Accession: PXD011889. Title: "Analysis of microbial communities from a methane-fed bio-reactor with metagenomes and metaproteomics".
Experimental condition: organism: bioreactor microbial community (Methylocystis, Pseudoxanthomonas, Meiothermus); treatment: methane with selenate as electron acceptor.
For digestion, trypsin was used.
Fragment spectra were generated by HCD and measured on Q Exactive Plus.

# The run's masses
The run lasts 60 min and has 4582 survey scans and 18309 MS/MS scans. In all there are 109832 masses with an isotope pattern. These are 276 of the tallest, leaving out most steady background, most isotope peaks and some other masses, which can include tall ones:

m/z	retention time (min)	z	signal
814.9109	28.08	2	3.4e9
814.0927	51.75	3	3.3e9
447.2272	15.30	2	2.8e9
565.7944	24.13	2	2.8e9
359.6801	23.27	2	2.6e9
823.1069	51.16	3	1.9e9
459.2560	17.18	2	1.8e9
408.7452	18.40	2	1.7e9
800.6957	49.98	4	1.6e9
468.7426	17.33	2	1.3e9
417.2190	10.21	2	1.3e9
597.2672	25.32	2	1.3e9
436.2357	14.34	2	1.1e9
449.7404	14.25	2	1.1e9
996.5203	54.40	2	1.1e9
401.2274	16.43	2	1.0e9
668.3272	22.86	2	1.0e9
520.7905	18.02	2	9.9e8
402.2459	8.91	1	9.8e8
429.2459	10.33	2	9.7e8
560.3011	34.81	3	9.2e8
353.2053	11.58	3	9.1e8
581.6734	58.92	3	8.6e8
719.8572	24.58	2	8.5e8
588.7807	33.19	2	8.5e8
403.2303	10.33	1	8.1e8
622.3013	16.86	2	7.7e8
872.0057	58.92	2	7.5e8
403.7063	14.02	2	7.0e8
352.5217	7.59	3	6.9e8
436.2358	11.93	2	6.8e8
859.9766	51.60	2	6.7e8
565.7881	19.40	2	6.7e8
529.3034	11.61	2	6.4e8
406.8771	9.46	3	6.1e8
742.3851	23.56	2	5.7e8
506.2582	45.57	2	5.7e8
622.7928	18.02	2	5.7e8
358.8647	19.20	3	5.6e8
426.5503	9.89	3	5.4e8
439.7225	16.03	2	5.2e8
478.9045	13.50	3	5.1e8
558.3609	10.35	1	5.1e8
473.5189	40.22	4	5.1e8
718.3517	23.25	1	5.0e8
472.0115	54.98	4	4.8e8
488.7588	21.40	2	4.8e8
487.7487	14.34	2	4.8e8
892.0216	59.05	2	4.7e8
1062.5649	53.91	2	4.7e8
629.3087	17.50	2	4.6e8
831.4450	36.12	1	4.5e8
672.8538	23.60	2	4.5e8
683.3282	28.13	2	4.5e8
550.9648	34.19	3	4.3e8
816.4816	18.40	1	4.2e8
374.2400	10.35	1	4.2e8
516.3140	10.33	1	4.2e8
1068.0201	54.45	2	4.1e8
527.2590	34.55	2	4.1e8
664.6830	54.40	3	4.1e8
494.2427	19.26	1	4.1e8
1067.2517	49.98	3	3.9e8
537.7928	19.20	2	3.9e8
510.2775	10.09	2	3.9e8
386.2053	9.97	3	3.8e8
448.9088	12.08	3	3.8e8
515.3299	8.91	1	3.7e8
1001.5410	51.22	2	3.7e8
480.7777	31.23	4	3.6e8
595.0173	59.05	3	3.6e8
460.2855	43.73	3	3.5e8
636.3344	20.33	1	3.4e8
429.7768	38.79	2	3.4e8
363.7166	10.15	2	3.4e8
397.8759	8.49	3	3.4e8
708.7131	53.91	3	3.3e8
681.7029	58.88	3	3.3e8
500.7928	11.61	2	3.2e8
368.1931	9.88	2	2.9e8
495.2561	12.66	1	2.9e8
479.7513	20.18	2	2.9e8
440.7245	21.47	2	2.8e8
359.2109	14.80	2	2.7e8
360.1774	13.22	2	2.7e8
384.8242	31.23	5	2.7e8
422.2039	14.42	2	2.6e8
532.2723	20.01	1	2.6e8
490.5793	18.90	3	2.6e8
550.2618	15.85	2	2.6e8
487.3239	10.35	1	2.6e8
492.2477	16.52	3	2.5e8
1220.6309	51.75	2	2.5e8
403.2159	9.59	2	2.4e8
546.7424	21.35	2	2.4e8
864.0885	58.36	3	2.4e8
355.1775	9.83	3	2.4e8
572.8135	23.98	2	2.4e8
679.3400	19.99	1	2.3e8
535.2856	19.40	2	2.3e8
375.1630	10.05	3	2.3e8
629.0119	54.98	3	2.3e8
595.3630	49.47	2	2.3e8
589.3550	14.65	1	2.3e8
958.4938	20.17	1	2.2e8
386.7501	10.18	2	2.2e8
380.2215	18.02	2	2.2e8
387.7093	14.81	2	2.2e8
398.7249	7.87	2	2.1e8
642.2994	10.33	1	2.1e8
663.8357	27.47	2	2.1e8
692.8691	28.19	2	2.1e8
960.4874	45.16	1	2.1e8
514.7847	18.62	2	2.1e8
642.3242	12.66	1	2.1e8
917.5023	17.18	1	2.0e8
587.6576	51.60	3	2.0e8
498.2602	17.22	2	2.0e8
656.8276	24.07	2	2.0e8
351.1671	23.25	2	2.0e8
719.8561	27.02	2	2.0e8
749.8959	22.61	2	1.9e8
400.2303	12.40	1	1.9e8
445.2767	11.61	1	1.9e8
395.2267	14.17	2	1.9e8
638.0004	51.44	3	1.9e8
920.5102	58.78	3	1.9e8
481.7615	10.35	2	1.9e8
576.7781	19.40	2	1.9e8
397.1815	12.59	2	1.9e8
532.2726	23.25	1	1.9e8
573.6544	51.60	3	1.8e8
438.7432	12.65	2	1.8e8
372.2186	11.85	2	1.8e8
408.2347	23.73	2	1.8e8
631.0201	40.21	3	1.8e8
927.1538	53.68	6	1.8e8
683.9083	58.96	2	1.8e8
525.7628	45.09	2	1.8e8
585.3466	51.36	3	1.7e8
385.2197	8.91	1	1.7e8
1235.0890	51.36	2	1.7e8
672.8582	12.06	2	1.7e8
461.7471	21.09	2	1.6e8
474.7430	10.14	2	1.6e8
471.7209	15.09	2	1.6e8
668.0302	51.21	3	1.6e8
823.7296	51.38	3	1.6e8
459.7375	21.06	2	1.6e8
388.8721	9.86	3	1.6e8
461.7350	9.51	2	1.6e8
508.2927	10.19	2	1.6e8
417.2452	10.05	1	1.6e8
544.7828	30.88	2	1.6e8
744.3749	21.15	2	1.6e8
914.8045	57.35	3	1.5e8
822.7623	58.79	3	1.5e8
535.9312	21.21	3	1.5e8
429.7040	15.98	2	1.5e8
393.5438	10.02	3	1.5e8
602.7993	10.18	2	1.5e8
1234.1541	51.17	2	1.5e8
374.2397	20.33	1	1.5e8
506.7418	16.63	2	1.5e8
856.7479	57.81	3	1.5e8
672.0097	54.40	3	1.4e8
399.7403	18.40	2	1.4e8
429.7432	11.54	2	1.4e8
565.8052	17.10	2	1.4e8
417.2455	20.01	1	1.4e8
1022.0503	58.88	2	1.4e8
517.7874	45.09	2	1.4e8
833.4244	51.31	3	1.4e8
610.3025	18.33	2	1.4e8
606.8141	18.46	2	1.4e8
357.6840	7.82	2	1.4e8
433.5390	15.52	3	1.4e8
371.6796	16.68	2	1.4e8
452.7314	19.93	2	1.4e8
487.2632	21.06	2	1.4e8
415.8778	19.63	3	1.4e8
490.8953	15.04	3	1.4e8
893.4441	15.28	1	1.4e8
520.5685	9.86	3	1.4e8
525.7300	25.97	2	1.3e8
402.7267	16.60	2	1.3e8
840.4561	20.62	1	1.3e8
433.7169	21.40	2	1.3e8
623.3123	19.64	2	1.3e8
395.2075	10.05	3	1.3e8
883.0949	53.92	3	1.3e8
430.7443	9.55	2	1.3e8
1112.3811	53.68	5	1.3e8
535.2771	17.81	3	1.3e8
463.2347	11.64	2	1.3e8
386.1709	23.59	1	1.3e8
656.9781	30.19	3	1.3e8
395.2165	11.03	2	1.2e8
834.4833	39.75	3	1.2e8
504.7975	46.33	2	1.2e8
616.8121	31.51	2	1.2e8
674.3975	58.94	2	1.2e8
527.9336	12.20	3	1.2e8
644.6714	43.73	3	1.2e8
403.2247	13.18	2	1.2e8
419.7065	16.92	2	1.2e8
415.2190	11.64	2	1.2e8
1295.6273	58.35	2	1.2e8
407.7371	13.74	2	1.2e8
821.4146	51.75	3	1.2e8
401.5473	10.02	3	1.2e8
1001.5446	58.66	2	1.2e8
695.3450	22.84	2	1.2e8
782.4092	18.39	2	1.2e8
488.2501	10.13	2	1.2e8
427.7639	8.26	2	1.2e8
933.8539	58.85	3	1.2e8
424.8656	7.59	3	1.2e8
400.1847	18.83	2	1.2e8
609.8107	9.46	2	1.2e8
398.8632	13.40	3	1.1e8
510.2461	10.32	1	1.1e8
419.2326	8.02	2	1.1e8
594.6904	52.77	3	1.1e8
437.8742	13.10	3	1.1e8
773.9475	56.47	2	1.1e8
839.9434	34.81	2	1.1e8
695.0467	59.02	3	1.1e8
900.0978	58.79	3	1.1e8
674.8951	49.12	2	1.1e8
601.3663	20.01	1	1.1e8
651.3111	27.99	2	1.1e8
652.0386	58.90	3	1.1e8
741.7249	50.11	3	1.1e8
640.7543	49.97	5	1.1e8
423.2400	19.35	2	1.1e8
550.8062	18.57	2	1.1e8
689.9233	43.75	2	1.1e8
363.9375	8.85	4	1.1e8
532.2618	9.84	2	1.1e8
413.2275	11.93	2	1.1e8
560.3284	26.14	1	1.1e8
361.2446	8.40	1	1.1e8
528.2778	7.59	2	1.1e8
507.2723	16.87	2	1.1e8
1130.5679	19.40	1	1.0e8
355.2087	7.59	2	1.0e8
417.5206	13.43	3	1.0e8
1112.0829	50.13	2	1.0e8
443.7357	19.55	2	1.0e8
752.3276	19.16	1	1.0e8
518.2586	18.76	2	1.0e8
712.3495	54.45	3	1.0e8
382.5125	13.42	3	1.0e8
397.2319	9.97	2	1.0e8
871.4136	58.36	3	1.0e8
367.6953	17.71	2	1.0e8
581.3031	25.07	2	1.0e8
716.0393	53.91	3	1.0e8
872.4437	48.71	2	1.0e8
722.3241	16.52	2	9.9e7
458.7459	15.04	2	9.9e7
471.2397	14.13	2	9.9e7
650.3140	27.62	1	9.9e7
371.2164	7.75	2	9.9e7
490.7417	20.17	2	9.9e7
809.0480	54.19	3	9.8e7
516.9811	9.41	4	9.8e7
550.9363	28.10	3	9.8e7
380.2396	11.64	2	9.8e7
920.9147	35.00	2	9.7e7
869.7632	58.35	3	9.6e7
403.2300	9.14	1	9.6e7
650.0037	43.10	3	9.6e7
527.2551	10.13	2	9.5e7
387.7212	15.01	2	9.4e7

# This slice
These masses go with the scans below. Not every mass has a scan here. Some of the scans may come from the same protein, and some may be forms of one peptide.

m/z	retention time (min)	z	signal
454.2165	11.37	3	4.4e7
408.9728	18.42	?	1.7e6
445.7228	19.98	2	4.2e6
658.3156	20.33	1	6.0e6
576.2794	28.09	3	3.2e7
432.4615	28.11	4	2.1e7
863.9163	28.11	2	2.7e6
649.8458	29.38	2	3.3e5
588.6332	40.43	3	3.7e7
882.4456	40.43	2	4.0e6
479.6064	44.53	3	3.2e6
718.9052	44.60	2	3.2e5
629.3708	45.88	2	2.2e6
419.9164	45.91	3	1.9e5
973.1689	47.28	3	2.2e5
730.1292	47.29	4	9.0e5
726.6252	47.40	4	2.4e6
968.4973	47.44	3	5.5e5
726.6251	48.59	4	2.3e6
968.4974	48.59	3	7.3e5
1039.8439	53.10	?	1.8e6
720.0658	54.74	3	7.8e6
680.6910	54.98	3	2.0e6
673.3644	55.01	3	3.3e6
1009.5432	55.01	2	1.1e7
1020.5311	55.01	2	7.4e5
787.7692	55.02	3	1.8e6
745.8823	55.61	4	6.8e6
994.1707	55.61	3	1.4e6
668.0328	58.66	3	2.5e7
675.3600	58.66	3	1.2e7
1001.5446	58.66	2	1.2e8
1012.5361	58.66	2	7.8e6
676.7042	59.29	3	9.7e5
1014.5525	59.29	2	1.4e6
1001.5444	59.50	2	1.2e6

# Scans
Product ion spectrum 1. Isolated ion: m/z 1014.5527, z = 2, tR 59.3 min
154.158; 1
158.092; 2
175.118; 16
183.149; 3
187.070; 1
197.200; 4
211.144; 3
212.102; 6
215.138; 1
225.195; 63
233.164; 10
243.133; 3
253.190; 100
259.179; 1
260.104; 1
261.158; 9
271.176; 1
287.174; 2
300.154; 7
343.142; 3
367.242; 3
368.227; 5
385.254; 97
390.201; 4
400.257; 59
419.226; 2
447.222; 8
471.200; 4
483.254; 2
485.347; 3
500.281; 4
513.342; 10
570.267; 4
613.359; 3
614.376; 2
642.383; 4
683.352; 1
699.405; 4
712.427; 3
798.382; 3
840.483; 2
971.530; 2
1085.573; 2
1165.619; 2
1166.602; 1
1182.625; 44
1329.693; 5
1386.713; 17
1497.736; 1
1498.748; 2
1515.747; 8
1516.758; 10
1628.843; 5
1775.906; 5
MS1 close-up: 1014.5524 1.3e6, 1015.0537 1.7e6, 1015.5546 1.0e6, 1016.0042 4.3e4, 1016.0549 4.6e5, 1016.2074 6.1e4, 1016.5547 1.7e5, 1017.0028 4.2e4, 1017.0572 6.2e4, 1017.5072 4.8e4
Match: [+26.0157]-ILFLEGFPNMQVLDPLR (prob. 0.90)
Ion assignments: 158.092 [y1-NH3], 175.118 [y1], 183.149 [internal PL-CO], 187.070 [internal EG], 211.144 [internal PL], 212.102 [internal PN], 215.138 [internal LE-CO], 225.195 [a2], 233.164 [internal LF-CO], 243.133 [internal LE], 253.190 [b2], 260.104 [internal MQ], 261.158 [internal LF], 271.176 [y2-NH3], 300.154 [internal LEG], 343.142 [internal PNM], 367.242 [y3-H2O], 368.227 [y3-NH3], 385.254 [y3], 390.201 [internal FLE], 400.257 [b3], 447.222 [internal FLEG], 471.200 [internal PNMQ], 483.254 [y4-NH3], 485.347 [a4], 500.281 [y4], 513.342 [b4], 570.267 [internal PNMQV], 613.359 [y5], 642.383 [b5], 683.352 [internal PNMQVL], 699.405 [b6], 712.427 [y6], 840.483 [y7], 971.530 [y8], 1085.573 [y9], 1182.625 [y10], 1329.693 [y11], 1386.713 [y12], 1497.736 [y13-H2O], 1498.748 [y13-H2O M+1], 1515.747 [y13], 1516.758 [y13 M+1], 1628.843 [y14], 1775.906 [y15]

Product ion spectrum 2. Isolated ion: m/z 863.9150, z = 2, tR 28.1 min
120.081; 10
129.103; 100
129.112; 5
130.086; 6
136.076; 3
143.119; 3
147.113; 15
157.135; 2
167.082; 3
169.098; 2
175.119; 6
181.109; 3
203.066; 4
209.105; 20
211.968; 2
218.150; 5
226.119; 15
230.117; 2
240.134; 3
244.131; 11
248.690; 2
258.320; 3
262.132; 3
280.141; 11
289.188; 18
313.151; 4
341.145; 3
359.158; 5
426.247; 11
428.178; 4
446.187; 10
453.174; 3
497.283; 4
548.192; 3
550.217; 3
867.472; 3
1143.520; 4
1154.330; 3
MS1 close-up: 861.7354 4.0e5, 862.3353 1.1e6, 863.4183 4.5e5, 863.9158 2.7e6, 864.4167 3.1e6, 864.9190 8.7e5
Match: SDKDDVEAALDAAHAAK (prob. 0.99)
Ion assignments: 129.103 [y1-H2O], 130.086 [y1-NH3], 147.113 [y1], 203.066 [b2], 218.150 [y2], 280.141 [internal AAH], 289.188 [y3], 313.151 [b3-H2O], 359.158 [internal DKD], 426.247 [y4], 428.178 [b4-H2O], 446.187 [b4], 497.283 [y5], 867.472 [y9]

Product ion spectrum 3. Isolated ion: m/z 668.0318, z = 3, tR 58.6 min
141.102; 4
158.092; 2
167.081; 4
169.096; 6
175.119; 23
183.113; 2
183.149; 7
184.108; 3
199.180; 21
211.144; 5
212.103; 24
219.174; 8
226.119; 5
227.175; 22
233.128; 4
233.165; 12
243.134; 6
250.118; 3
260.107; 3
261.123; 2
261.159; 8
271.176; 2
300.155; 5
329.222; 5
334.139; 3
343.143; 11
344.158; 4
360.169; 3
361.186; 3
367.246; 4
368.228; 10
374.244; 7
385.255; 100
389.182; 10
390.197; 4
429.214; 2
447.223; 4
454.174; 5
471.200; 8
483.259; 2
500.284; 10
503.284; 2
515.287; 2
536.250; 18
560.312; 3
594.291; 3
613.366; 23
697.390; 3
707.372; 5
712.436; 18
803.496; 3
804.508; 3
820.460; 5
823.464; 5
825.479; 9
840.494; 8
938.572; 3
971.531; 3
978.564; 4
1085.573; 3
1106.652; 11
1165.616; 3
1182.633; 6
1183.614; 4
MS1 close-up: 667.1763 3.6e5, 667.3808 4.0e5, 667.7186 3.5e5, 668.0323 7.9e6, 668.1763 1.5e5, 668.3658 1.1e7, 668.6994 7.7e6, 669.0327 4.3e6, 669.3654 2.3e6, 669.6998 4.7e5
Against scan 1, this peptide measures about 26.02 Da lighter. The peaks in common include that scan's y3, y4, y5, y6, y7, y8, y9 and y10. Moved by the same mass: that scan's b2 to 227.175, b3 to 374.244.
Match: ILFLEGFPNMQVLDPLR (prob. 0.99)
Ion assignments: 158.092 [y1-NH3], 175.119 [y1], 183.149 [internal PL-CO], 184.108 [internal PN-CO], 199.180 [a2], 211.144 [internal PL], 212.103 [internal PN], 227.175 [b2], 233.165 [internal LF-CO], 243.134 [internal LE], 260.107 [internal MQ], 261.159 [internal LF], 271.176 [y2-NH3], 300.155 [internal LEG], 334.139 [internal EGF], 343.143 [internal PNM], 367.246 [y3-H2O], 368.228 [y3-NH3], 374.244 [b3], 385.255 [y3], 447.223 [internal FLEG], 471.200 [internal PNMQ], 483.259 [y4-NH3], 500.284 [y4], 503.284 [internal LFLE], 613.366 [y5], 712.436 [y6], 820.460 [b7], 823.464 [y7-NH3], 840.494 [y7], 971.531 [y8], 1085.573 [y9], 1182.633 [y10]

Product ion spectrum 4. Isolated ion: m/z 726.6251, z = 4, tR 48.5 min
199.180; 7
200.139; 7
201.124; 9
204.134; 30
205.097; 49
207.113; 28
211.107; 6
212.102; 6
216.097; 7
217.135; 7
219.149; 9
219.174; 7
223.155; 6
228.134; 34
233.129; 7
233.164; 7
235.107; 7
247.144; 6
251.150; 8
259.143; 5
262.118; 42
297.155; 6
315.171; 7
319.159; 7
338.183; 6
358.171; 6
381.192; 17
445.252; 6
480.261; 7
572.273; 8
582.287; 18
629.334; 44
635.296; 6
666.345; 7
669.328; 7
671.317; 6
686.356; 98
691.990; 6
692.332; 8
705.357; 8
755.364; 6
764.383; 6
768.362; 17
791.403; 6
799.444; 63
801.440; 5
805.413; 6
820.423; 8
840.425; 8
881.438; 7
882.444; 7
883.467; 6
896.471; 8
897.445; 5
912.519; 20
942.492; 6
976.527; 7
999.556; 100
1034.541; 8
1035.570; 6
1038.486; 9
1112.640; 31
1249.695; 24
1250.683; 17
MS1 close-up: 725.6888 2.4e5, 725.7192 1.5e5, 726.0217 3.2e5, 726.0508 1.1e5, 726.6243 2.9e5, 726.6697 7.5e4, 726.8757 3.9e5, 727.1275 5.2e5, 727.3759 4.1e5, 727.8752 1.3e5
Match: GFGFVQSNDGGKDVFVHISILGPSGVNR (prob. 0.90)
Ion assignments: 200.139 [internal VQ-CO], 201.124 [internal IS], 205.097 [b2], 216.097 [internal QS], 219.149 [internal FV-CO], 223.155 [internal HI-CO], 228.134 [internal VQ], 247.144 [internal FV], 251.150 [internal HI], 262.118 [b3], 315.171 [y6++], 338.183 [internal HIS], 358.171 [internal DGGK], 445.252 [y4], 629.334 [y6], 669.328 [y7-NH3], 686.356 [y7], 791.403 [b23+++], 799.444 [y8], 912.519 [y9], 999.556 [y10], 1112.640 [y11], 1249.695 [y12]

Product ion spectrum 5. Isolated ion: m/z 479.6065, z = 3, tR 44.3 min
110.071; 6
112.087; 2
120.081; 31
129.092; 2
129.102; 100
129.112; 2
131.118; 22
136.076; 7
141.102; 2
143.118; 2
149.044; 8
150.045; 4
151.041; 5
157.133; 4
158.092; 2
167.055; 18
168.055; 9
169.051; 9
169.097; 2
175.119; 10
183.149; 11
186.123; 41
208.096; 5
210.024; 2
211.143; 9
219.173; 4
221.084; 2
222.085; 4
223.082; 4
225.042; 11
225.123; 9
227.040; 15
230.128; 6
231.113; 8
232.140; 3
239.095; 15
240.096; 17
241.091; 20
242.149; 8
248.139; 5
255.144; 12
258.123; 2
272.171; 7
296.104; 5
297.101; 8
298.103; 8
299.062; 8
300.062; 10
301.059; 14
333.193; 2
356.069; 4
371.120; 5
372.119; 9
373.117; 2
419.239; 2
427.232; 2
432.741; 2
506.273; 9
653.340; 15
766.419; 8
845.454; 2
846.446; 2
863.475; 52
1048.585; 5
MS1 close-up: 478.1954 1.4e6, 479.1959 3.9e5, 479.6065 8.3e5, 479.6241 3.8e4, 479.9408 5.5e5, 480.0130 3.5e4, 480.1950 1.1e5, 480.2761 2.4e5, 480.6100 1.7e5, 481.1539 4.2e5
Match: IQFGKPLFSFPR (prob. 0.99)
Ion assignments: 112.087 [R-NH3 immonium], 120.081 [F immonium], 129.112 [R immonium], 158.092 [y1-NH3], 175.119 [y1], 225.123 [b2-NH3], 242.149 [b2], 255.144 [y2-NH3], 272.171 [y2], 333.193 [internal FGK], 419.239 [y3], 506.273 [y4], 653.340 [y5], 766.419 [y6], 845.454 [y7-H2O], 846.446 [y7-NH3], 863.475 [y7], 1048.585 [y9]

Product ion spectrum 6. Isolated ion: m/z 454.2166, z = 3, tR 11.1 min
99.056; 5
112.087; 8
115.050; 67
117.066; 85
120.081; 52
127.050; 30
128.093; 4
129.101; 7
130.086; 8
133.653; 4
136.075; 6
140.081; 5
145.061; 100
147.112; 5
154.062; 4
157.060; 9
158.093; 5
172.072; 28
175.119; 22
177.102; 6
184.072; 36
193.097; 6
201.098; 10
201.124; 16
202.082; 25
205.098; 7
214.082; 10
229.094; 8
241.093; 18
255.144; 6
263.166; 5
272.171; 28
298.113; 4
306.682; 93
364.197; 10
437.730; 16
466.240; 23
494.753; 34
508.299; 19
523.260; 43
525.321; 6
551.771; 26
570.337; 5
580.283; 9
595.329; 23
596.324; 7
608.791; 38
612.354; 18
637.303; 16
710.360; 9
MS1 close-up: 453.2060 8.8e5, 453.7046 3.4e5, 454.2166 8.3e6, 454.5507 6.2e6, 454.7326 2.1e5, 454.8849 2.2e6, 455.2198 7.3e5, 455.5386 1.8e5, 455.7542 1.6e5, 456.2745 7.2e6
Match: SGGGGGGGFDSPRPR (prob. 0.99)
Ion assignments: 112.087 [R-NH3 immonium], 115.050 [internal GG], 117.066 [a2], 120.081 [F immonium], 127.050 [b2-H2O], 145.061 [b2], 158.093 [y1-NH3], 172.072 [internal GGG], 175.119 [y1], 177.102 [internal GF-CO], 184.072 [b3-H2O], 202.082 [b3], 205.098 [internal GF], 229.094 [internal GGGG], 241.093 [b4-H2O], 255.144 [y2-NH3], 263.166 [y4++], 272.171 [y2], 298.113 [b5-H2O], 306.682 [y5++], 364.197 [y6++], 437.730 [y7++], 466.240 [y8++], 494.753 [y9++], 508.299 [y4-NH3], 523.260 [y10++], 525.321 [y4], 551.771 [y11++], 580.283 [y12++], 595.329 [y5-NH3], 608.791 [y13++], 612.354 [y5], 637.303 [y14++], 710.360 [y6-NH3]

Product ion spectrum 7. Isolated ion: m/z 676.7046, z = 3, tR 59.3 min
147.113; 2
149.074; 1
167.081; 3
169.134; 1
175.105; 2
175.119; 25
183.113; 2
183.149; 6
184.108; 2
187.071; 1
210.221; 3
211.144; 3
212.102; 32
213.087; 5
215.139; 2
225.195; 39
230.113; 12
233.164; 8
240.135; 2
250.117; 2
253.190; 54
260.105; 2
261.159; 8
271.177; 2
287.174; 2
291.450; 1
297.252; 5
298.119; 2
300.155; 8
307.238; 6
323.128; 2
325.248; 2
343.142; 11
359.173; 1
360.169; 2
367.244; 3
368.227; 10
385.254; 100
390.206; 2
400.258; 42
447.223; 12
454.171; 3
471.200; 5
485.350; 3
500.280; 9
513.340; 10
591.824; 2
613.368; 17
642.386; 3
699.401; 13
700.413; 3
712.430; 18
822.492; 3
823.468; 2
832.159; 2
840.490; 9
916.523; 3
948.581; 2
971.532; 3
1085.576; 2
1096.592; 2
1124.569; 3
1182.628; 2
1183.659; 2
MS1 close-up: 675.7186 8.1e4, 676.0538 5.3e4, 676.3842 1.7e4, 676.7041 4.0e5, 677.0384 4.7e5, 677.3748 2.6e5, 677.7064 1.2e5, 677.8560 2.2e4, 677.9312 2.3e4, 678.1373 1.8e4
Same neutral mass as scan 1, at another charge and at about the same time. Recurring here: scan 1's y3, y4, y5, y6, y7, y8, y9 and y10.
Match: [+26.0157]-ILFLEGFPNMQVLDPLR (prob. 0.90)
Ion assignments: 175.119 [y1], 183.149 [internal PL-CO], 184.108 [internal PN-CO], 187.071 [internal EG], 211.144 [internal PL], 212.102 [internal PN], 213.087 [internal DP], 225.195 [a2], 233.164 [internal LF-CO], 253.190 [b2], 260.105 [internal MQ], 261.159 [internal LF], 271.177 [y2-NH3], 300.155 [internal LEG], 343.142 [internal PNM], 359.173 [internal FPN], 367.244 [y3-H2O], 368.227 [y3-NH3], 385.254 [y3], 400.258 [b3], 447.223 [internal FLEG], 471.200 [internal PNMQ], 485.350 [a4], 500.280 [y4], 513.340 [b4], 591.824 [y10++], 613.368 [y5], 642.386 [b5], 699.401 [b6], 712.430 [y6], 823.468 [y7-NH3], 840.490 [y7], 971.532 [y8], 1085.576 [y9], 1182.628 [y10]

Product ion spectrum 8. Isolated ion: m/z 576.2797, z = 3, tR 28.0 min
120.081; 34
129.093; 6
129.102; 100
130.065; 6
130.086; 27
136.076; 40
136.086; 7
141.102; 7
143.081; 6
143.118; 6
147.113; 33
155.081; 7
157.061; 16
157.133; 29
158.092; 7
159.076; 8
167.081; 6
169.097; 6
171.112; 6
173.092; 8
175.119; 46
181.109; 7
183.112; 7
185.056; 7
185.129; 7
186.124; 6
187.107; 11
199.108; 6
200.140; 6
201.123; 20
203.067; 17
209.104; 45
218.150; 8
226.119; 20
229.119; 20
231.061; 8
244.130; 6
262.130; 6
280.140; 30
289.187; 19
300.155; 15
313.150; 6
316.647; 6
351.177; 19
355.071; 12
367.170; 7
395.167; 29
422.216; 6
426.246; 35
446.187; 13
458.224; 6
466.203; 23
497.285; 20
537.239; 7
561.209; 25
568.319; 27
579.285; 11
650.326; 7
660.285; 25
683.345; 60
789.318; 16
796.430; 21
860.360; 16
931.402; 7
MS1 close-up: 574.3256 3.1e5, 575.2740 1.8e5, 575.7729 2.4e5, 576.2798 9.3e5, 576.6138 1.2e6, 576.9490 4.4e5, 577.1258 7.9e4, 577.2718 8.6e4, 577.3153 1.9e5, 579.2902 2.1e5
Same neutral mass as scan 2, in a different charge state and at about the same time. Shared peaks include that scan's b2, b4, y1, y2, y3, y4 and y5.
Match: SDKDDVEAALDAAHAAK (prob. 0.99)
Ion assignments: 129.102 [y1-H2O], 130.086 [y1-NH3], 143.081 [internal AA], 147.113 [y1], 157.133 [internal AL-CO], 181.109 [internal AH-CO], 185.056 [b2-H2O], 185.129 [internal AL], 200.140 [y2-H2O], 201.123 [y2-NH3], 203.067 [b2], 209.104 [internal AH], 218.150 [y2], 229.119 [internal VE], 231.061 [internal DD], 244.130 [internal DK], 280.140 [internal AAH], 289.187 [y3], 300.155 [internal VEA], 313.150 [b3-H2O], 351.177 [internal AAHA], 395.167 [b7++], 426.246 [y4], 446.187 [b4], 458.224 [internal KDDV], 466.203 [b9++], 497.285 [y5], 561.209 [b5], 568.319 [y6], 660.285 [b6], 683.345 [y7], 789.318 [b7], 796.430 [y8], 860.360 [b8], 931.402 [b9]

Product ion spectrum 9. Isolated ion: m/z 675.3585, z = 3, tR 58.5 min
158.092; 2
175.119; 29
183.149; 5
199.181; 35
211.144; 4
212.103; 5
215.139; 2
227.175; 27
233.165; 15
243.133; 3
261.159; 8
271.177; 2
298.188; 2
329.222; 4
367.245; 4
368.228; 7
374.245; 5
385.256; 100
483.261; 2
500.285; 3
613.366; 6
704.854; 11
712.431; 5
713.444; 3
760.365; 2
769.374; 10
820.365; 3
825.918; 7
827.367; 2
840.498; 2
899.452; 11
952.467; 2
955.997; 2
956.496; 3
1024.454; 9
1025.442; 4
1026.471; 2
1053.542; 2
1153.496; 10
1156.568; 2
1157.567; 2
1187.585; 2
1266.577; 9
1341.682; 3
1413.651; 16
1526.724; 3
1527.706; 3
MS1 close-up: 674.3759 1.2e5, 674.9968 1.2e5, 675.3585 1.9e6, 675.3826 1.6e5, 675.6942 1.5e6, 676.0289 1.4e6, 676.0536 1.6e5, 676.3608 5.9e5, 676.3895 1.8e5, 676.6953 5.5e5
Relative to scan 3, the neutral mass is about 21.98 Da heavier. The peaks in common include that scan's b2, b3, y1, y3, y4, y5, y6 and y7.
Match: ILFLEGFPNMQVLDPLR plus a sodium ion in place of a proton (+21.982 Da), site not determined (prob. 0.90)
Ion assignments: 158.092 [y1-NH3], 175.119 [y1], 183.149 [internal PL-CO], 199.181 [a2], 211.144 [internal PL], 212.103 [internal PN], 227.175 [b2], 233.165 [internal LF-CO], 261.159 [internal LF], 271.177 [y2-NH3], 367.245 [y3-H2O], 368.228 [y3-NH3], 374.245 [b3], 385.256 [y3], 483.261 [y4-NH3], 500.285 [y4], 613.366 [y5], 712.431 [y6], 760.365 [y13-H2O++], 769.374 [y13++], 825.918 [y14++], 840.498 [y7], 899.452 [y15++], 955.997 [y16++], 956.496 [y16++ M+1], 1053.542 [b9]

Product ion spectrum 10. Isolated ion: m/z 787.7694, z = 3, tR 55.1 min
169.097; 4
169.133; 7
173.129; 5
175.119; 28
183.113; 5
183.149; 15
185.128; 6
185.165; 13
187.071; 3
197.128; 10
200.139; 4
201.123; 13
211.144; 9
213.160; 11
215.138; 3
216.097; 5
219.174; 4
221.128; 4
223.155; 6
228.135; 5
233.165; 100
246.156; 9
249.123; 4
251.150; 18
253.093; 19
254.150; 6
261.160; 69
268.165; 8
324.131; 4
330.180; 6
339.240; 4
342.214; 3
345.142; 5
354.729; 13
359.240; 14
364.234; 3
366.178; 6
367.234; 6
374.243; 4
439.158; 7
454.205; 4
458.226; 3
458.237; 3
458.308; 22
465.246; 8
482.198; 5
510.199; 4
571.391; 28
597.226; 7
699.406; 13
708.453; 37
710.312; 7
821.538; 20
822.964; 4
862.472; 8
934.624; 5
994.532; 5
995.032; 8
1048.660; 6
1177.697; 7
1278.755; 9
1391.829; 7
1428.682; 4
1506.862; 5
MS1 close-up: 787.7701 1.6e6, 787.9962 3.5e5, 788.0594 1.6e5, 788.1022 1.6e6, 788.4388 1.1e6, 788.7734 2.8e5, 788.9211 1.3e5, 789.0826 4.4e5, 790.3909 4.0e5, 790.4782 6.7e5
Match: IFISAGEHDLTENIIHLVLAR (prob. 0.75)
Ion assignments: 173.129 [internal IS-CO], 175.119 [y1], 183.113 [internal IS-H2O], 185.128 [internal LA], 185.165 [internal LV-CO], 187.071 [internal GE], 197.128 [internal LT-H2O], 200.139 [internal NI-CO], 201.123 [internal IS], 213.160 [internal LV], 215.138 [internal LT], 216.097 [internal SAG], 223.155 [internal IH-CO], 228.135 [internal NI], 233.165 [a2], 246.156 [y2], 251.150 [internal IH], 253.093 [internal HD], 261.160 [b2], 324.131 [internal GEH], 342.214 [y3-NH3], 345.142 [internal TEN], 354.729 [y6++], 359.240 [y3], 364.234 [internal IIH], 366.178 [internal HDL], 374.243 [b3], 439.158 [internal GEHD], 458.226 [internal LTEN], 458.308 [y4], 571.391 [y5], 708.453 [y6], 821.538 [y7], 934.624 [y8], 994.532 [y18++], 995.032 [y18++ M+1], 1048.660 [y9], 1177.697 [y10], 1278.755 [y11], 1391.829 [y12], 1506.862 [y13]

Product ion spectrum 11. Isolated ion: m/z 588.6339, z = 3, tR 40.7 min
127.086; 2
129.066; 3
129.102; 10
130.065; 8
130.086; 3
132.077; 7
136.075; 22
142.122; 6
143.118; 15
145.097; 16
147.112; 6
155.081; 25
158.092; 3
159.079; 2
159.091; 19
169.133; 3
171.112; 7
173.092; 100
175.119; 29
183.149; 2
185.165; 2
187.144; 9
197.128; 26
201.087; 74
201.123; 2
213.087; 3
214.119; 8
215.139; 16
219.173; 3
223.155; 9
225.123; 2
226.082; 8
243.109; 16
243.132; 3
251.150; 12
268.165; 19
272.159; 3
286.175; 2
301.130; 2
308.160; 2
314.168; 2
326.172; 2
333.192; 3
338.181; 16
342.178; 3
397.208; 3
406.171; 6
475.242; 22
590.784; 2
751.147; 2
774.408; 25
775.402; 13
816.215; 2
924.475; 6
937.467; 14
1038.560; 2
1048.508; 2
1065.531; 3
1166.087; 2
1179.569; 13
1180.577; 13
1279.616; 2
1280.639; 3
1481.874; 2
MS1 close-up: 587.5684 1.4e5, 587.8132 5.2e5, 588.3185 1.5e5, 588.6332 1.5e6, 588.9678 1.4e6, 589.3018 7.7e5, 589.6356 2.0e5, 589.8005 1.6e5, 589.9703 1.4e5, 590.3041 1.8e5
Match: AELTAVNQYWLHYR (prob. 0.99)
Ion assignments: 136.075 [Y immonium], 143.118 [internal AV-CO], 158.092 [y1-NH3], 159.091 [W immonium], 171.112 [internal AV], 173.092 [a2], 175.119 [y1], 187.144 [internal LT-CO], 197.128 [internal LT-H2O], 201.087 [b2], 214.119 [internal VN], 215.139 [internal LT], 223.155 [internal LH-CO], 225.123 [internal EL-H2O], 243.109 [internal NQ], 243.132 [internal EL], 251.150 [internal LH], 272.159 [internal TAV], 286.175 [a3], 301.130 [internal HY], 314.168 [b3], 338.181 [y2], 342.178 [internal VNQ], 397.208 [b4-H2O], 406.171 [internal NQY], 475.242 [y3], 774.408 [y5], 937.467 [y6], 1048.508 [y7-NH3], 1065.531 [y7], 1179.569 [y8], 1180.577 [y8 M+1]

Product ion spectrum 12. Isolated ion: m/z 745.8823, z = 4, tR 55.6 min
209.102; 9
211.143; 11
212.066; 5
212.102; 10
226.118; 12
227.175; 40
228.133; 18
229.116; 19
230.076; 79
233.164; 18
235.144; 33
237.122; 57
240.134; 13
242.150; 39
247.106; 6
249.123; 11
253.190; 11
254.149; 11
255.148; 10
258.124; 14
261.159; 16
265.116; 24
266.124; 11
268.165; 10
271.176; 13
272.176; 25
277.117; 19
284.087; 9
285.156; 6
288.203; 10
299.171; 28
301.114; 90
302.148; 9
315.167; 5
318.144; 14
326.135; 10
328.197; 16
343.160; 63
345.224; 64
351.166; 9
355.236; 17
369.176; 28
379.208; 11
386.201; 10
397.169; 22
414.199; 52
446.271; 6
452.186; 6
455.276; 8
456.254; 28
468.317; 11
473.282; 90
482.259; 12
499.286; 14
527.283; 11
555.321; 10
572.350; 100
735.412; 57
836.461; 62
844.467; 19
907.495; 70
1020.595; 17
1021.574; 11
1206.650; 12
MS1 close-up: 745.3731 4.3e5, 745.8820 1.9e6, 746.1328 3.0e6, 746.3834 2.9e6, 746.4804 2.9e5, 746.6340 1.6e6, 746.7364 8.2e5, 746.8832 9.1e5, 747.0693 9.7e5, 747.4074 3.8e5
Match: IANDLFEADQHAAHGLAWLATYVQGLR (prob. 0.90)
Ion assignments: 209.102 [internal HA], 228.133 [internal VQ], 229.116 [internal DL], 230.076 [internal ND], 233.164 [internal LF-CO], 237.122 [internal TY-CO], 242.150 [internal GLA], 247.106 [internal TY-H2O], 249.123 [internal FE-CO], 258.124 [internal AW], 261.159 [internal LF], 265.116 [internal TY], 266.124 [internal QH], 271.176 [a3], 277.117 [internal FE], 285.156 [internal VQG], 288.203 [y2], 299.171 [b3], 301.114 [internal AND], 328.197 [y3-NH3], 343.160 [internal NDL], 345.224 [y3], 379.208 [internal AHGL], 386.201 [a4], 397.169 [b4-NH3], 414.199 [b4], 452.186 [internal ADQH], 456.254 [y4-NH3], 473.282 [y4], 499.286 [a5], 527.283 [b5], 555.321 [y5-NH3], 572.350 [y5], 735.412 [y6], 836.461 [y7], 907.495 [y8], 1206.650 [y10]

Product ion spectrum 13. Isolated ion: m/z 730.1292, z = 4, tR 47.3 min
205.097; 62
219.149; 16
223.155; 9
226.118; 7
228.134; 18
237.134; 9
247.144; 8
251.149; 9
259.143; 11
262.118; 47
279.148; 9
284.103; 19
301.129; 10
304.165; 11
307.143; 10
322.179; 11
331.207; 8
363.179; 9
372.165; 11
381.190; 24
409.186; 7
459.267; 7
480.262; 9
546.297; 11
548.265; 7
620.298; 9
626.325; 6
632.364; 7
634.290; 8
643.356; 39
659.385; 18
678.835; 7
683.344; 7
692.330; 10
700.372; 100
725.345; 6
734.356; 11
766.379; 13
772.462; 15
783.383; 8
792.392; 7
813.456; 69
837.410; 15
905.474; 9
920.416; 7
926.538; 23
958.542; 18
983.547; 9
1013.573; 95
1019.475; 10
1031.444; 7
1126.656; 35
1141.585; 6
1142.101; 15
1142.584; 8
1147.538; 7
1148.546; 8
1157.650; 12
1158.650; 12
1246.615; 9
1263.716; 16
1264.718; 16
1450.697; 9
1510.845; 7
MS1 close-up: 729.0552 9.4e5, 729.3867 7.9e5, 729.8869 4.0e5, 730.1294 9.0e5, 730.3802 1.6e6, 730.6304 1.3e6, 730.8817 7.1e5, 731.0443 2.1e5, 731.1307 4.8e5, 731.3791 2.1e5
Relative to scan 4, this peptide measures about 14.02 Da heavier. The peaks in common include that scan's b2 and b3. Moved by the same mass, divided by the ion's charge: scan 4's y4 to 459.267, y6 to 643.356, y6++ to 322.179, y7 to 700.372, y8 to 813.456.
Match: GFGFVQSNDGGKDVFVHISILGPSGVNR[+14.0157] (prob. 0.85)
Ion assignments: 205.097 [b2], 219.149 [internal FV-CO], 223.155 [internal HI-CO], 228.134 [internal VQ], 237.134 [internal VH], 247.144 [internal FV], 251.149 [internal HI], 262.118 [b3], 304.165 [internal GFV], 322.179 [y6++], 381.190 [a4], 409.186 [b4], 459.267 [y4], 546.297 [y5], 626.325 [y6-NH3], 632.364 [y12++], 643.356 [y6], 683.344 [y7-NH3], 700.372 [y7], 813.456 [y8], 926.538 [y9], 983.547 [y19++], 1013.573 [y10], 1126.656 [y11], 1263.716 [y12], 1264.718 [y12 M+1]

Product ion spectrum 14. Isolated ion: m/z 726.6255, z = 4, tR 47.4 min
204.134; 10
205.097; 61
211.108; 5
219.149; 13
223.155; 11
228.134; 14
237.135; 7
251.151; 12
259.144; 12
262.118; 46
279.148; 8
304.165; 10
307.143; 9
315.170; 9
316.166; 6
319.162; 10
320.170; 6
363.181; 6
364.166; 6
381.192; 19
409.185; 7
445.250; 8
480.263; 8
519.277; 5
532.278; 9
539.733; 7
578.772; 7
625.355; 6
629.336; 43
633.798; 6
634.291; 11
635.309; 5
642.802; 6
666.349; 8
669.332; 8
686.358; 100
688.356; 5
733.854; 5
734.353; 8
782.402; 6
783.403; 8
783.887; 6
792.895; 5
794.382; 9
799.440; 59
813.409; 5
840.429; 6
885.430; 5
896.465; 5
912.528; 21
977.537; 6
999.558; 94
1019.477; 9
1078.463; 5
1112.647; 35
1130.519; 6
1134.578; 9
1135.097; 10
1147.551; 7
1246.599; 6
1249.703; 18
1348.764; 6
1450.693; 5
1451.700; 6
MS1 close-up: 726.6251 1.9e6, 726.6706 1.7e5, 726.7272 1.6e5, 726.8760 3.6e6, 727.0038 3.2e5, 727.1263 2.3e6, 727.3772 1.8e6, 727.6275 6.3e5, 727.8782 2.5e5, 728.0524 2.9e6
The same precursor as scan 4. Recurring here: scan 4's y6, y6++, y7, y8, y9, y10, y11 and y12.
Match: GFGFVQSNDGGKDVFVHISILGPSGVNR (prob. 0.99)
Ion assignments: 205.097 [b2], 223.155 [internal HI-CO], 228.134 [internal VQ], 237.135 [internal VH], 251.151 [internal HI], 262.118 [b3], 304.165 [internal GFV], 315.170 [y6++], 381.192 [a4], 409.185 [b4], 445.250 [y4], 532.278 [y5], 625.355 [y12++], 629.336 [y6], 669.332 [y7-NH3], 686.358 [y7], 799.440 [y8], 912.528 [y9], 999.558 [y10], 1112.647 [y11], 1134.578 [y22++], 1249.703 [y12], 1348.764 [y13]

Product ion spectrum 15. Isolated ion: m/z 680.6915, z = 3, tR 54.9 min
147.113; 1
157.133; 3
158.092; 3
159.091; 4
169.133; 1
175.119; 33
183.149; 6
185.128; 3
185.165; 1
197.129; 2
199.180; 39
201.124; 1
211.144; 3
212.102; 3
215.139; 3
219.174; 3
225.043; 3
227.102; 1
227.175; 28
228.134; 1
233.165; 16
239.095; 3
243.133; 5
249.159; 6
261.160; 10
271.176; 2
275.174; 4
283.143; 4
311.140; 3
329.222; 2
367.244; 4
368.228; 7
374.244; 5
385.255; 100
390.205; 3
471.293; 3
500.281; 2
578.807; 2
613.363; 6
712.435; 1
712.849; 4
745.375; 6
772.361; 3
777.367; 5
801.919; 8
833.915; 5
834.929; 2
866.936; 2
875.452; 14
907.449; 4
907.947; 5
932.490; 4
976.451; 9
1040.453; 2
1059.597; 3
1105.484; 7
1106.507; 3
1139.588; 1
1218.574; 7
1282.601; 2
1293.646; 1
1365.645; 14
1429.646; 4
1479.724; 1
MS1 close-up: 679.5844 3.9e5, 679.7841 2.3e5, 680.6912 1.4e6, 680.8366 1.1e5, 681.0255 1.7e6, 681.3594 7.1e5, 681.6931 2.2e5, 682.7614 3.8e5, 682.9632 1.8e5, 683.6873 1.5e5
Against scan 9, the neutral mass is about 16.00 Da heavier. Recurring here: scan 9's b2, b3, y1, y3, y4, y5 and y6. Moved by the same mass, divided by the ion's charge: that scan's y13++ to 777.367, y14++ to 833.915, y15++ to 907.449.
Match: ILFLEGFPNM[+15.9949]QVLDPLR + a sodium ion in place of a proton (+21.982 Da) (site open) (prob. 0.90)
Ion assignments: 158.092 [y1-NH3], 175.119 [y1], 183.149 [internal PL-CO], 199.180 [a2], 211.144 [internal PL], 212.102 [internal PN], 227.175 [b2], 228.134 [internal QV], 233.165 [internal LF-CO], 261.160 [internal LF], 271.176 [y2-NH3], 367.244 [y3-H2O], 368.228 [y3-NH3], 374.244 [b3], 385.255 [y3], 500.281 [y4], 613.363 [y5], 712.435 [y6], 745.375 [y13-CH4SO++], 777.367 [y13++], 801.919 [y14-CH4SO++], 833.915 [y14++], 875.452 [y15-CH4SO++], 907.449 [y15++], 907.947 [y15++ M+1]

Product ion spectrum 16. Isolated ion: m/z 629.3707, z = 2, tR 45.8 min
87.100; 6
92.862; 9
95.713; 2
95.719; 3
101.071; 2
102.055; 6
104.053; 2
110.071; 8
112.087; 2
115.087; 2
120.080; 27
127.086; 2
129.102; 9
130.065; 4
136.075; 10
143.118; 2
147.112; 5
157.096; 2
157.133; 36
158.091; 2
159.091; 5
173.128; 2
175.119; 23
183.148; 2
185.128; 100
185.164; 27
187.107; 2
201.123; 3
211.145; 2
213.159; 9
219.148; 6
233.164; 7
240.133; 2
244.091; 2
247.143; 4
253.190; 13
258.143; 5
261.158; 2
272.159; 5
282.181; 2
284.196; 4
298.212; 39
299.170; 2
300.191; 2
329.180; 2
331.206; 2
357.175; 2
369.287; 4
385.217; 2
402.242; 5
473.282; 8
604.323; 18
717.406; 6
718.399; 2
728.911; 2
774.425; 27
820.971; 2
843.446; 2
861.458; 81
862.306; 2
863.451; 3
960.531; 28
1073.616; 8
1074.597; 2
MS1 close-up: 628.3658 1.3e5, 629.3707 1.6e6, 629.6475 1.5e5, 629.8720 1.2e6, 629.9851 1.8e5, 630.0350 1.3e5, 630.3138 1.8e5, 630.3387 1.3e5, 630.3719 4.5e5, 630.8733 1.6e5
Match: LALVSGLMAAGVR (prob. 0.99)
Ion assignments: 104.053 [M immonium], 112.087 [R-NH3 immonium], 129.102 [internal GV-CO], 157.096 [internal GV], 157.133 [a2], 158.091 [y1-NH3], 175.119 [y1], 185.128 [b2], 185.164 [internal LV-CO], 187.107 [internal VS], 213.159 [internal LV], 240.133 [internal SGL-H2O], 258.143 [internal SGL], 282.181 [internal LVS-H2O], 284.196 [internal ALV], 298.212 [b3], 299.170 [internal AAGV], 300.191 [internal LVS], 331.206 [y3], 385.217 [y4-NH3], 402.242 [y4], 473.282 [y5], 604.323 [y6], 717.406 [y7], 774.425 [y8], 843.446 [y9-H2O], 861.458 [y9], 960.531 [y10], 1073.616 [y11]

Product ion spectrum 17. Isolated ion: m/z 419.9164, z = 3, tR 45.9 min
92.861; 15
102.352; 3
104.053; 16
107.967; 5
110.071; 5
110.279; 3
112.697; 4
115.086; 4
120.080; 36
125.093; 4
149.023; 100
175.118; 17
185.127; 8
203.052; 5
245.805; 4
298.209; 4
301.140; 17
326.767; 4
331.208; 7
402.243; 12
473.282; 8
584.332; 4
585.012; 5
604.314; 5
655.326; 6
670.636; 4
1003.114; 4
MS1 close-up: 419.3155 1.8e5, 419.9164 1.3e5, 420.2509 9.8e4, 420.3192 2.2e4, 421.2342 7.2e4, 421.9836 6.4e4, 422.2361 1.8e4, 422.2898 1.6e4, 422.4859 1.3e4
The same neutral mass as scan 16, in a different charge state and at about the same time. Shared peaks include scan 16's b2, b3, y1, y3, y4, y5 and y6.
Match: LALVSGLMAAGVR (prob. 0.99)
Ion assignments: 104.053 [M immonium], 175.118 [y1], 185.127 [b2], 298.209 [b3], 331.208 [y3], 402.243 [y4], 473.282 [y5], 604.314 [y6]

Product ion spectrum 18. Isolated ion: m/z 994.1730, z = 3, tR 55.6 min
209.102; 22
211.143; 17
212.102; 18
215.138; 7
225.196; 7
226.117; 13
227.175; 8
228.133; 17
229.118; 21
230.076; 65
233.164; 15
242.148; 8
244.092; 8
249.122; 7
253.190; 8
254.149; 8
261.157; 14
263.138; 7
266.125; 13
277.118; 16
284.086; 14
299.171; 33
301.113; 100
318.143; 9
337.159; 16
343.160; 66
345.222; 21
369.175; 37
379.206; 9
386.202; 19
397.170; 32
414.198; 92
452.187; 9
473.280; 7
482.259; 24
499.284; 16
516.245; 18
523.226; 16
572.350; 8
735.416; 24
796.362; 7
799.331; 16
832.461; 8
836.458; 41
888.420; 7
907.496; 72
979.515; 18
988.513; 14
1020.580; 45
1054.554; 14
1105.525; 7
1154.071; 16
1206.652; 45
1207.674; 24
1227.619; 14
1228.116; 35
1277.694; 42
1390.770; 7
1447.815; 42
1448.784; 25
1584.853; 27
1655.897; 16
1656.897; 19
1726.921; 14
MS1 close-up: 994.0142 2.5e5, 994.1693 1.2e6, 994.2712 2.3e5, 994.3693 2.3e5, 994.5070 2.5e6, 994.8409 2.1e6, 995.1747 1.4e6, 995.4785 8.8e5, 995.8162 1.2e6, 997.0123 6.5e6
The same neutral mass as scan 12, in a different charge state and at about the same time. Recurring here: that scan's b4, y3, y4, y5, y6, y7, y8 and y10.
Match: IANDLFEADQHAAHGLAWLATYVQGLR (prob. 0.99)
Ion assignments: 209.102 [internal HA], 228.133 [internal VQ], 229.118 [internal DL], 230.076 [internal ND], 233.164 [internal LF-CO], 242.148 [internal GLA], 244.092 [internal DQ], 249.122 [internal FE-CO], 261.157 [internal LF], 263.138 [internal YV], 266.125 [internal QH], 277.118 [internal FE], 299.171 [b3], 301.113 [internal AND], 337.159 [internal QHA], 343.160 [internal NDL], 345.222 [y3], 379.206 [internal AHGL], 386.202 [a4], 397.170 [b4-NH3], 414.198 [b4], 452.187 [internal ADQH], 473.280 [y4], 572.350 [y5], 735.416 [y6], 836.458 [y7], 907.496 [y8], 1020.580 [y9], 1154.071 [y21++], 1206.652 [y10], 1227.619 [y22++], 1228.116 [y22++ M+1], 1277.694 [y11], 1390.770 [y12], 1447.815 [y13], 1584.853 [y14], 1655.897 [y15], 1656.897 [y15 M+1], 1726.921 [y16]

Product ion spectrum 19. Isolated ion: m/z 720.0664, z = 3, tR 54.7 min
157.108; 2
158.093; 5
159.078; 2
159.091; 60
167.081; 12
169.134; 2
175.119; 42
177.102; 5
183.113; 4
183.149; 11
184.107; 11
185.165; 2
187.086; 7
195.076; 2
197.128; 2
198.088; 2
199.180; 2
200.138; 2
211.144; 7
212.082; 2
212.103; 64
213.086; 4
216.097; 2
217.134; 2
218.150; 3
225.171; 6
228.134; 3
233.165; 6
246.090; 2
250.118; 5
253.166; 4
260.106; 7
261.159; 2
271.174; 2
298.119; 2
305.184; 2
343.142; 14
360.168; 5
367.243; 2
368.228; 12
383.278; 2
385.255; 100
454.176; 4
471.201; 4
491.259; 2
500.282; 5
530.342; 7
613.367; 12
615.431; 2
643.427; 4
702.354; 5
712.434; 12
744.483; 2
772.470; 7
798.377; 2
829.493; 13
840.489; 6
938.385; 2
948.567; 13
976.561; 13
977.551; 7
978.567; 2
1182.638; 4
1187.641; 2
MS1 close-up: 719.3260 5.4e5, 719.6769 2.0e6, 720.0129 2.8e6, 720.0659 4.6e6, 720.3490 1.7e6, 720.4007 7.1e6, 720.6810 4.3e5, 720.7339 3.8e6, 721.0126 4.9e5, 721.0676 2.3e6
Relative to scan 3, this peptide measures about 156.10 Da heavier. Recurring here: that scan's y1, y3, y4, y5, y6, y7 and y10. Shifted by that mass: scan 3's b2 to 383.278 (b3 here), b3 to 530.342 (b4 here), b7 to 976.561 (b8 here).
Match: RILFLEGFPNMQVLDPLR (prob. 0.99)
Ion assignments: 157.108 [y1-H2O], 158.093 [y1-NH3], 175.119 [y1], 183.149 [internal PL-CO], 184.107 [internal PN-CO], 200.138 [internal QV-CO], 211.144 [internal PL], 212.103 [internal PN], 213.086 [internal DP], 228.134 [internal QV], 233.165 [internal LF-CO], 246.090 [internal NM], 253.166 [b2-NH3], 260.106 [internal MQ], 261.159 [internal LF], 271.174 [y2-NH3], 343.142 [internal PNM], 367.243 [y3-H2O], 368.228 [y3-NH3], 383.278 [b3], 385.255 [y3], 471.201 [internal PNMQ], 500.282 [y4], 530.342 [b4], 613.367 [y5], 615.431 [a5], 643.427 [b5], 712.434 [y6], 772.470 [b6], 829.493 [b7], 840.489 [y7], 948.567 [a8], 976.561 [b8], 1182.638 [y10], 1187.641 [b10]

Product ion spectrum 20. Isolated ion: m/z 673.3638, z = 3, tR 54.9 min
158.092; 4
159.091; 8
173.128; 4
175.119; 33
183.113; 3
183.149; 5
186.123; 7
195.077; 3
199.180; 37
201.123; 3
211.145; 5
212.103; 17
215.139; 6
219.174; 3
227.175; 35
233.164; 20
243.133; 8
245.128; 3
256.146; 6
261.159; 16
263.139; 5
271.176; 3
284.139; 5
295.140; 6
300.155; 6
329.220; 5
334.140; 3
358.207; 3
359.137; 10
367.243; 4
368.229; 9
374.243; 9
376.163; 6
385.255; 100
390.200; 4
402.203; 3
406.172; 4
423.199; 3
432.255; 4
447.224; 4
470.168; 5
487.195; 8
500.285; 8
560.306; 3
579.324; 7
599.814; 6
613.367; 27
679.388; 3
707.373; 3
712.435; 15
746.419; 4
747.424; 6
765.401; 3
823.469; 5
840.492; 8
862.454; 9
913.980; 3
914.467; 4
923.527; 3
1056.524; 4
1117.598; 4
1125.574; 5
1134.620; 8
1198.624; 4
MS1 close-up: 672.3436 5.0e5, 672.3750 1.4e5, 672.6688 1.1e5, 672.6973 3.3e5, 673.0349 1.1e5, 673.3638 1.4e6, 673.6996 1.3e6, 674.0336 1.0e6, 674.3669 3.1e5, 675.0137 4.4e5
Relative to scan 3, the neutral mass is about 16.00 Da heavier. The peaks in common include scan 3's b2, b3, y1, y3, y4, y5, y6 and y7. Shifted by that mass: that scan's y10 to 1198.624.
Match: ILFLEGFPNM[+15.9949]QVLDPLR (prob. 0.98)
Ion assignments: 158.092 [y1-NH3], 175.119 [y1], 183.149 [internal PL-CO], 199.180 [a2], 211.145 [internal PL], 212.103 [internal PN], 215.139 [internal LE-CO], 227.175 [b2], 233.164 [internal LF-CO], 243.133 [internal LE], 245.128 [internal FP], 261.159 [internal LF], 271.176 [y2-NH3], 300.155 [internal LEG], 334.140 [internal EGF], 359.137 [internal PNM[+15.9949]], 367.243 [y3-H2O], 368.229 [y3-NH3], 374.243 [b3], 385.255 [y3], 390.200 [internal FLE], 447.224 [internal FLEG], 487.195 [internal PNM[+15.9949]Q], 500.285 [y4], 599.814 [y10++], 613.367 [y5], 712.435 [y6], 823.469 [y7-NH3], 840.492 [y7], 923.527 [y8-CH4SO], 1134.620 [y10-CH4SO], 1198.624 [y10]

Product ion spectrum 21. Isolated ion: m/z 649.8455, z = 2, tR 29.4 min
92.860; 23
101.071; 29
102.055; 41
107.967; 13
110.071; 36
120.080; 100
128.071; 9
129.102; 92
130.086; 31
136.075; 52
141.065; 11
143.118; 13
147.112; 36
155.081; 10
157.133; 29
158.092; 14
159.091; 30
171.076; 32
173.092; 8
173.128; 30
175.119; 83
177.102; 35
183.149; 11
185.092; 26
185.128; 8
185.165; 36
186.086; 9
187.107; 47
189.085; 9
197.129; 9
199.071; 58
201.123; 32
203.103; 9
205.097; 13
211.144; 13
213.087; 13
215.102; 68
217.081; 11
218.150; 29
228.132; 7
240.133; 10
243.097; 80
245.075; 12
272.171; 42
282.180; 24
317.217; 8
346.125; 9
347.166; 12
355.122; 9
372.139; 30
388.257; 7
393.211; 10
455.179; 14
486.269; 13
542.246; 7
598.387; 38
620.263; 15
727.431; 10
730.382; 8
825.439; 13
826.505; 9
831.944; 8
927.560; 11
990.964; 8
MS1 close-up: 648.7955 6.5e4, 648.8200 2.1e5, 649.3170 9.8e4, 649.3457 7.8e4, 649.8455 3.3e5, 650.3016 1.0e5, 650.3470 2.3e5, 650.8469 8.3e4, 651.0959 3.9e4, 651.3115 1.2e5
Match: [+26.0157]-TDETVEPLAVAK (prob. 0.85)
Ion assignments: 102.055 [E immonium], 128.071 [b1], 129.102 [y1-H2O], 130.086 [y1-NH3], 147.112 [y1], 201.123 [y2-NH3], 215.102 [a2], 218.150 [y2], 243.097 [b2], 282.180 [internal PLA], 317.217 [y3], 346.125 [internal DET], 372.139 [b3], 388.257 [y4], 455.179 [b4-H2O], 598.387 [y6], 727.431 [y7], 826.505 [y8], 927.560 [y9]

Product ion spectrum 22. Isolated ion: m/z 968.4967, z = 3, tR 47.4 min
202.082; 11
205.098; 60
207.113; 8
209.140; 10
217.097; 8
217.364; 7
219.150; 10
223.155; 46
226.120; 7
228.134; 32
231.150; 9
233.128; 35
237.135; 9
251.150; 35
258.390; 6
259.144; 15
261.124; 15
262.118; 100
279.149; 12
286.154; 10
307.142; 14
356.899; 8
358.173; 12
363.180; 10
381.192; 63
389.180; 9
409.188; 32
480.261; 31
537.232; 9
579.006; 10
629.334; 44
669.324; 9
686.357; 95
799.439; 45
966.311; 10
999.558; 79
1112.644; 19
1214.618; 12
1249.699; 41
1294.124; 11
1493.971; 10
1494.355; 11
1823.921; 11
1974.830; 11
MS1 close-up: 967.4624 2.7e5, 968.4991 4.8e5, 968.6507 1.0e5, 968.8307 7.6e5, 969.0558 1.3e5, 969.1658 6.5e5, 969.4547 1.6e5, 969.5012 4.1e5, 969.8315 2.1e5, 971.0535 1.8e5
The same neutral mass as scan 4, at another charge. The peaks in common include that scan's b2, b3, y6, y7, y8, y10, y11 and y12.
Match: GFGFVQSNDGGKDVFVHISILGPSGVNR (prob. 0.90)
Ion assignments: 202.082 [internal SN], 205.098 [b2], 209.140 [internal VH-CO], 223.155 [internal HI-CO], 228.134 [internal VQ], 237.135 [internal VH], 251.150 [internal HI], 262.118 [b3], 358.173 [internal DGGK], 381.192 [a4], 409.188 [b4], 629.334 [y6], 669.324 [y7-NH3], 686.357 [y7], 799.439 [y8], 999.558 [y10], 1112.644 [y11], 1249.699 [y12]

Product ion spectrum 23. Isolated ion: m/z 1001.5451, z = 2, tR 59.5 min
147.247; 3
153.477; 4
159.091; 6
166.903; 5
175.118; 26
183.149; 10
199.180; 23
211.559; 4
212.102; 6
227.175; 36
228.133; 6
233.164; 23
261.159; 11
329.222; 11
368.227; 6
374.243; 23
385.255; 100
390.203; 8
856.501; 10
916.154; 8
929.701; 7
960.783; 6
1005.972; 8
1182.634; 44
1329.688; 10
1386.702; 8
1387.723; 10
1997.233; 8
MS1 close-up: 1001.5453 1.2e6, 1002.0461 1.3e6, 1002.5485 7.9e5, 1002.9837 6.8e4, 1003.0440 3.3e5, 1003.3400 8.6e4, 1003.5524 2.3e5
The same neutral mass as scan 3, at another charge. Shared peaks include scan 3's b2, b3, y1, y3 and y10.
Match: ILFLEGFPNMQVLDPLR (prob. 0.90)
Ion assignments: 175.118 [y1], 199.180 [a2], 212.102 [internal PN], 227.175 [b2], 228.133 [internal QV], 233.164 [internal LF-CO], 261.159 [internal LF], 368.227 [y3-NH3], 374.243 [b3], 385.255 [y3], 390.203 [internal FLE], 1182.634 [y10], 1329.688 [y11]

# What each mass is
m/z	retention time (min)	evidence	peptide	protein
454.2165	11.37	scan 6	SGGGGGGGFDSPRPR	Cold-shock protein (A0A9W6GUI4)
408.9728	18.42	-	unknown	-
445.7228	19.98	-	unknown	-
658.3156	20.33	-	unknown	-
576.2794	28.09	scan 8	SDKDDVEAALDAAHAAK	Aldehyde dehydrogenase (A0ABX6EFS4)
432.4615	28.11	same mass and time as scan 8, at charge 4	SDKDDVEAALDAAHAAK	Aldehyde dehydrogenase (A0ABX6EFS4)
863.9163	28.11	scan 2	SDKDDVEAALDAAHAAK	Aldehyde dehydrogenase (A0ABX6EFS4)
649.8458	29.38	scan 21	[+26.0157]-TDETVEPLAVAK	Electron transfer flavoprotein subunit beta (A0ABX6EHG5)
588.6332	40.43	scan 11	AELTAVNQYWLHYR	bfr
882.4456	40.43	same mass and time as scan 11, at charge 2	AELTAVNQYWLHYR	bfr
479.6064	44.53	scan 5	IQFGKPLFSFPR	Acyl-CoA dehydrogenase (A0ABX6EIU7)
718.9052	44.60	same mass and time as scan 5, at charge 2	IQFGKPLFSFPR	Acyl-CoA dehydrogenase (A0ABX6EIU7)
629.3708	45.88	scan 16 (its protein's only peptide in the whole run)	LALVSGLMAAGVR	Phosphomannomutase/phosphoglucomutase (A0A3G8M3C4) (rests on one peptide)
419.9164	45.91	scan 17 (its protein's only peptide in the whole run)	LALVSGLMAAGVR	Phosphomannomutase/phosphoglucomutase (A0A3G8M3C4) (rests on one peptide)
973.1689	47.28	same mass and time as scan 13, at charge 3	GFGFVQSNDGGKDVFVHISILGPSGVNR[+14.0157]	Cold-shock protein (A0A9W6GUI4)
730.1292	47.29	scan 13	GFGFVQSNDGGKDVFVHISILGPSGVNR[+14.0157]	Cold-shock protein (A0A9W6GUI4)
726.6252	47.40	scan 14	GFGFVQSNDGGKDVFVHISILGPSGVNR	Cold-shock protein (A0A9W6GUI4)
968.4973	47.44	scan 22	GFGFVQSNDGGKDVFVHISILGPSGVNR	Cold-shock protein (A0A9W6GUI4)
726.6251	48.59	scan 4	GFGFVQSNDGGKDVFVHISILGPSGVNR	Cold-shock protein (A0A9W6GUI4)
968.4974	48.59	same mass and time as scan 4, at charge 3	GFGFVQSNDGGKDVFVHISILGPSGVNR	Cold-shock protein (A0A9W6GUI4)
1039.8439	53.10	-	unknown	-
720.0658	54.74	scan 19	RILFLEGFPNMQVLDPLR	bfr
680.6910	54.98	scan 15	ILFLEGFPNM[+15.9949]QVLDPLR + a sodium ion in place of a proton (+21.982 Da) (site open)	bfr
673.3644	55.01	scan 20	ILFLEGFPNM[+15.9949]QVLDPLR	bfr
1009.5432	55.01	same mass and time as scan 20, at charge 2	ILFLEGFPNM[+15.9949]QVLDPLR	bfr
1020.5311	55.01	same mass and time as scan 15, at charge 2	ILFLEGFPNM[+15.9949]QVLDPLR with a sodium ion in place of a proton (+21.982 Da) (unlocalised)	bfr
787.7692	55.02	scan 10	IFISAGEHDLTENIIHLVLAR (uncertain)	-
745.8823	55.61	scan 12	IANDLFEADQHAAHGLAWLATYVQGLR	Acyl-CoA dehydrogenase (A0ABX6EIU7)
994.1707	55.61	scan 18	IANDLFEADQHAAHGLAWLATYVQGLR	Acyl-CoA dehydrogenase (A0ABX6EIU7)
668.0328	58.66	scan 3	ILFLEGFPNMQVLDPLR	bfr
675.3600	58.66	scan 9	ILFLEGFPNMQVLDPLR with a sodium ion in place of a proton (+21.982 Da) (unlocalised)	bfr
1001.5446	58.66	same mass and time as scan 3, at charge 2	ILFLEGFPNMQVLDPLR	bfr
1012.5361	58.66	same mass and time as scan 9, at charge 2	ILFLEGFPNMQVLDPLR and a sodium ion in place of a proton (+21.982 Da), position not fixed by the fragments	bfr
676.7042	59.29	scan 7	[+26.0157]-ILFLEGFPNMQVLDPLR	bfr
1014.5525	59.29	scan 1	[+26.0157]-ILFLEGFPNMQVLDPLR	bfr
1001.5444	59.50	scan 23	ILFLEGFPNMQVLDPLR	bfr

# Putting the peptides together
- Scans 1, 3, 7, 9, 11, 15, 19, 20 and 23: 3 peptides of Bacterioferritin (bfr, A0A3G8M880, Methylocystis rosea). These scans cover residues 17-30 and 61-78 of its 160 residues.
- Scans 4, 6, 13, 14 and 22: 2 peptides of Cold-shock protein (LMG27198_23040, A0A9W6GUI4, Methylocystis echinoides). These scans cover residues 134-148 and 172-199 of its 225 residues.
- Scans 5, 12 and 18: 2 peptides of Acyl-CoA dehydrogenase (F7D13_08455, A0ABX6EIU7, Methylocystis rosea). These scans cover residues 46-72 and 446-457 of its 557 residues.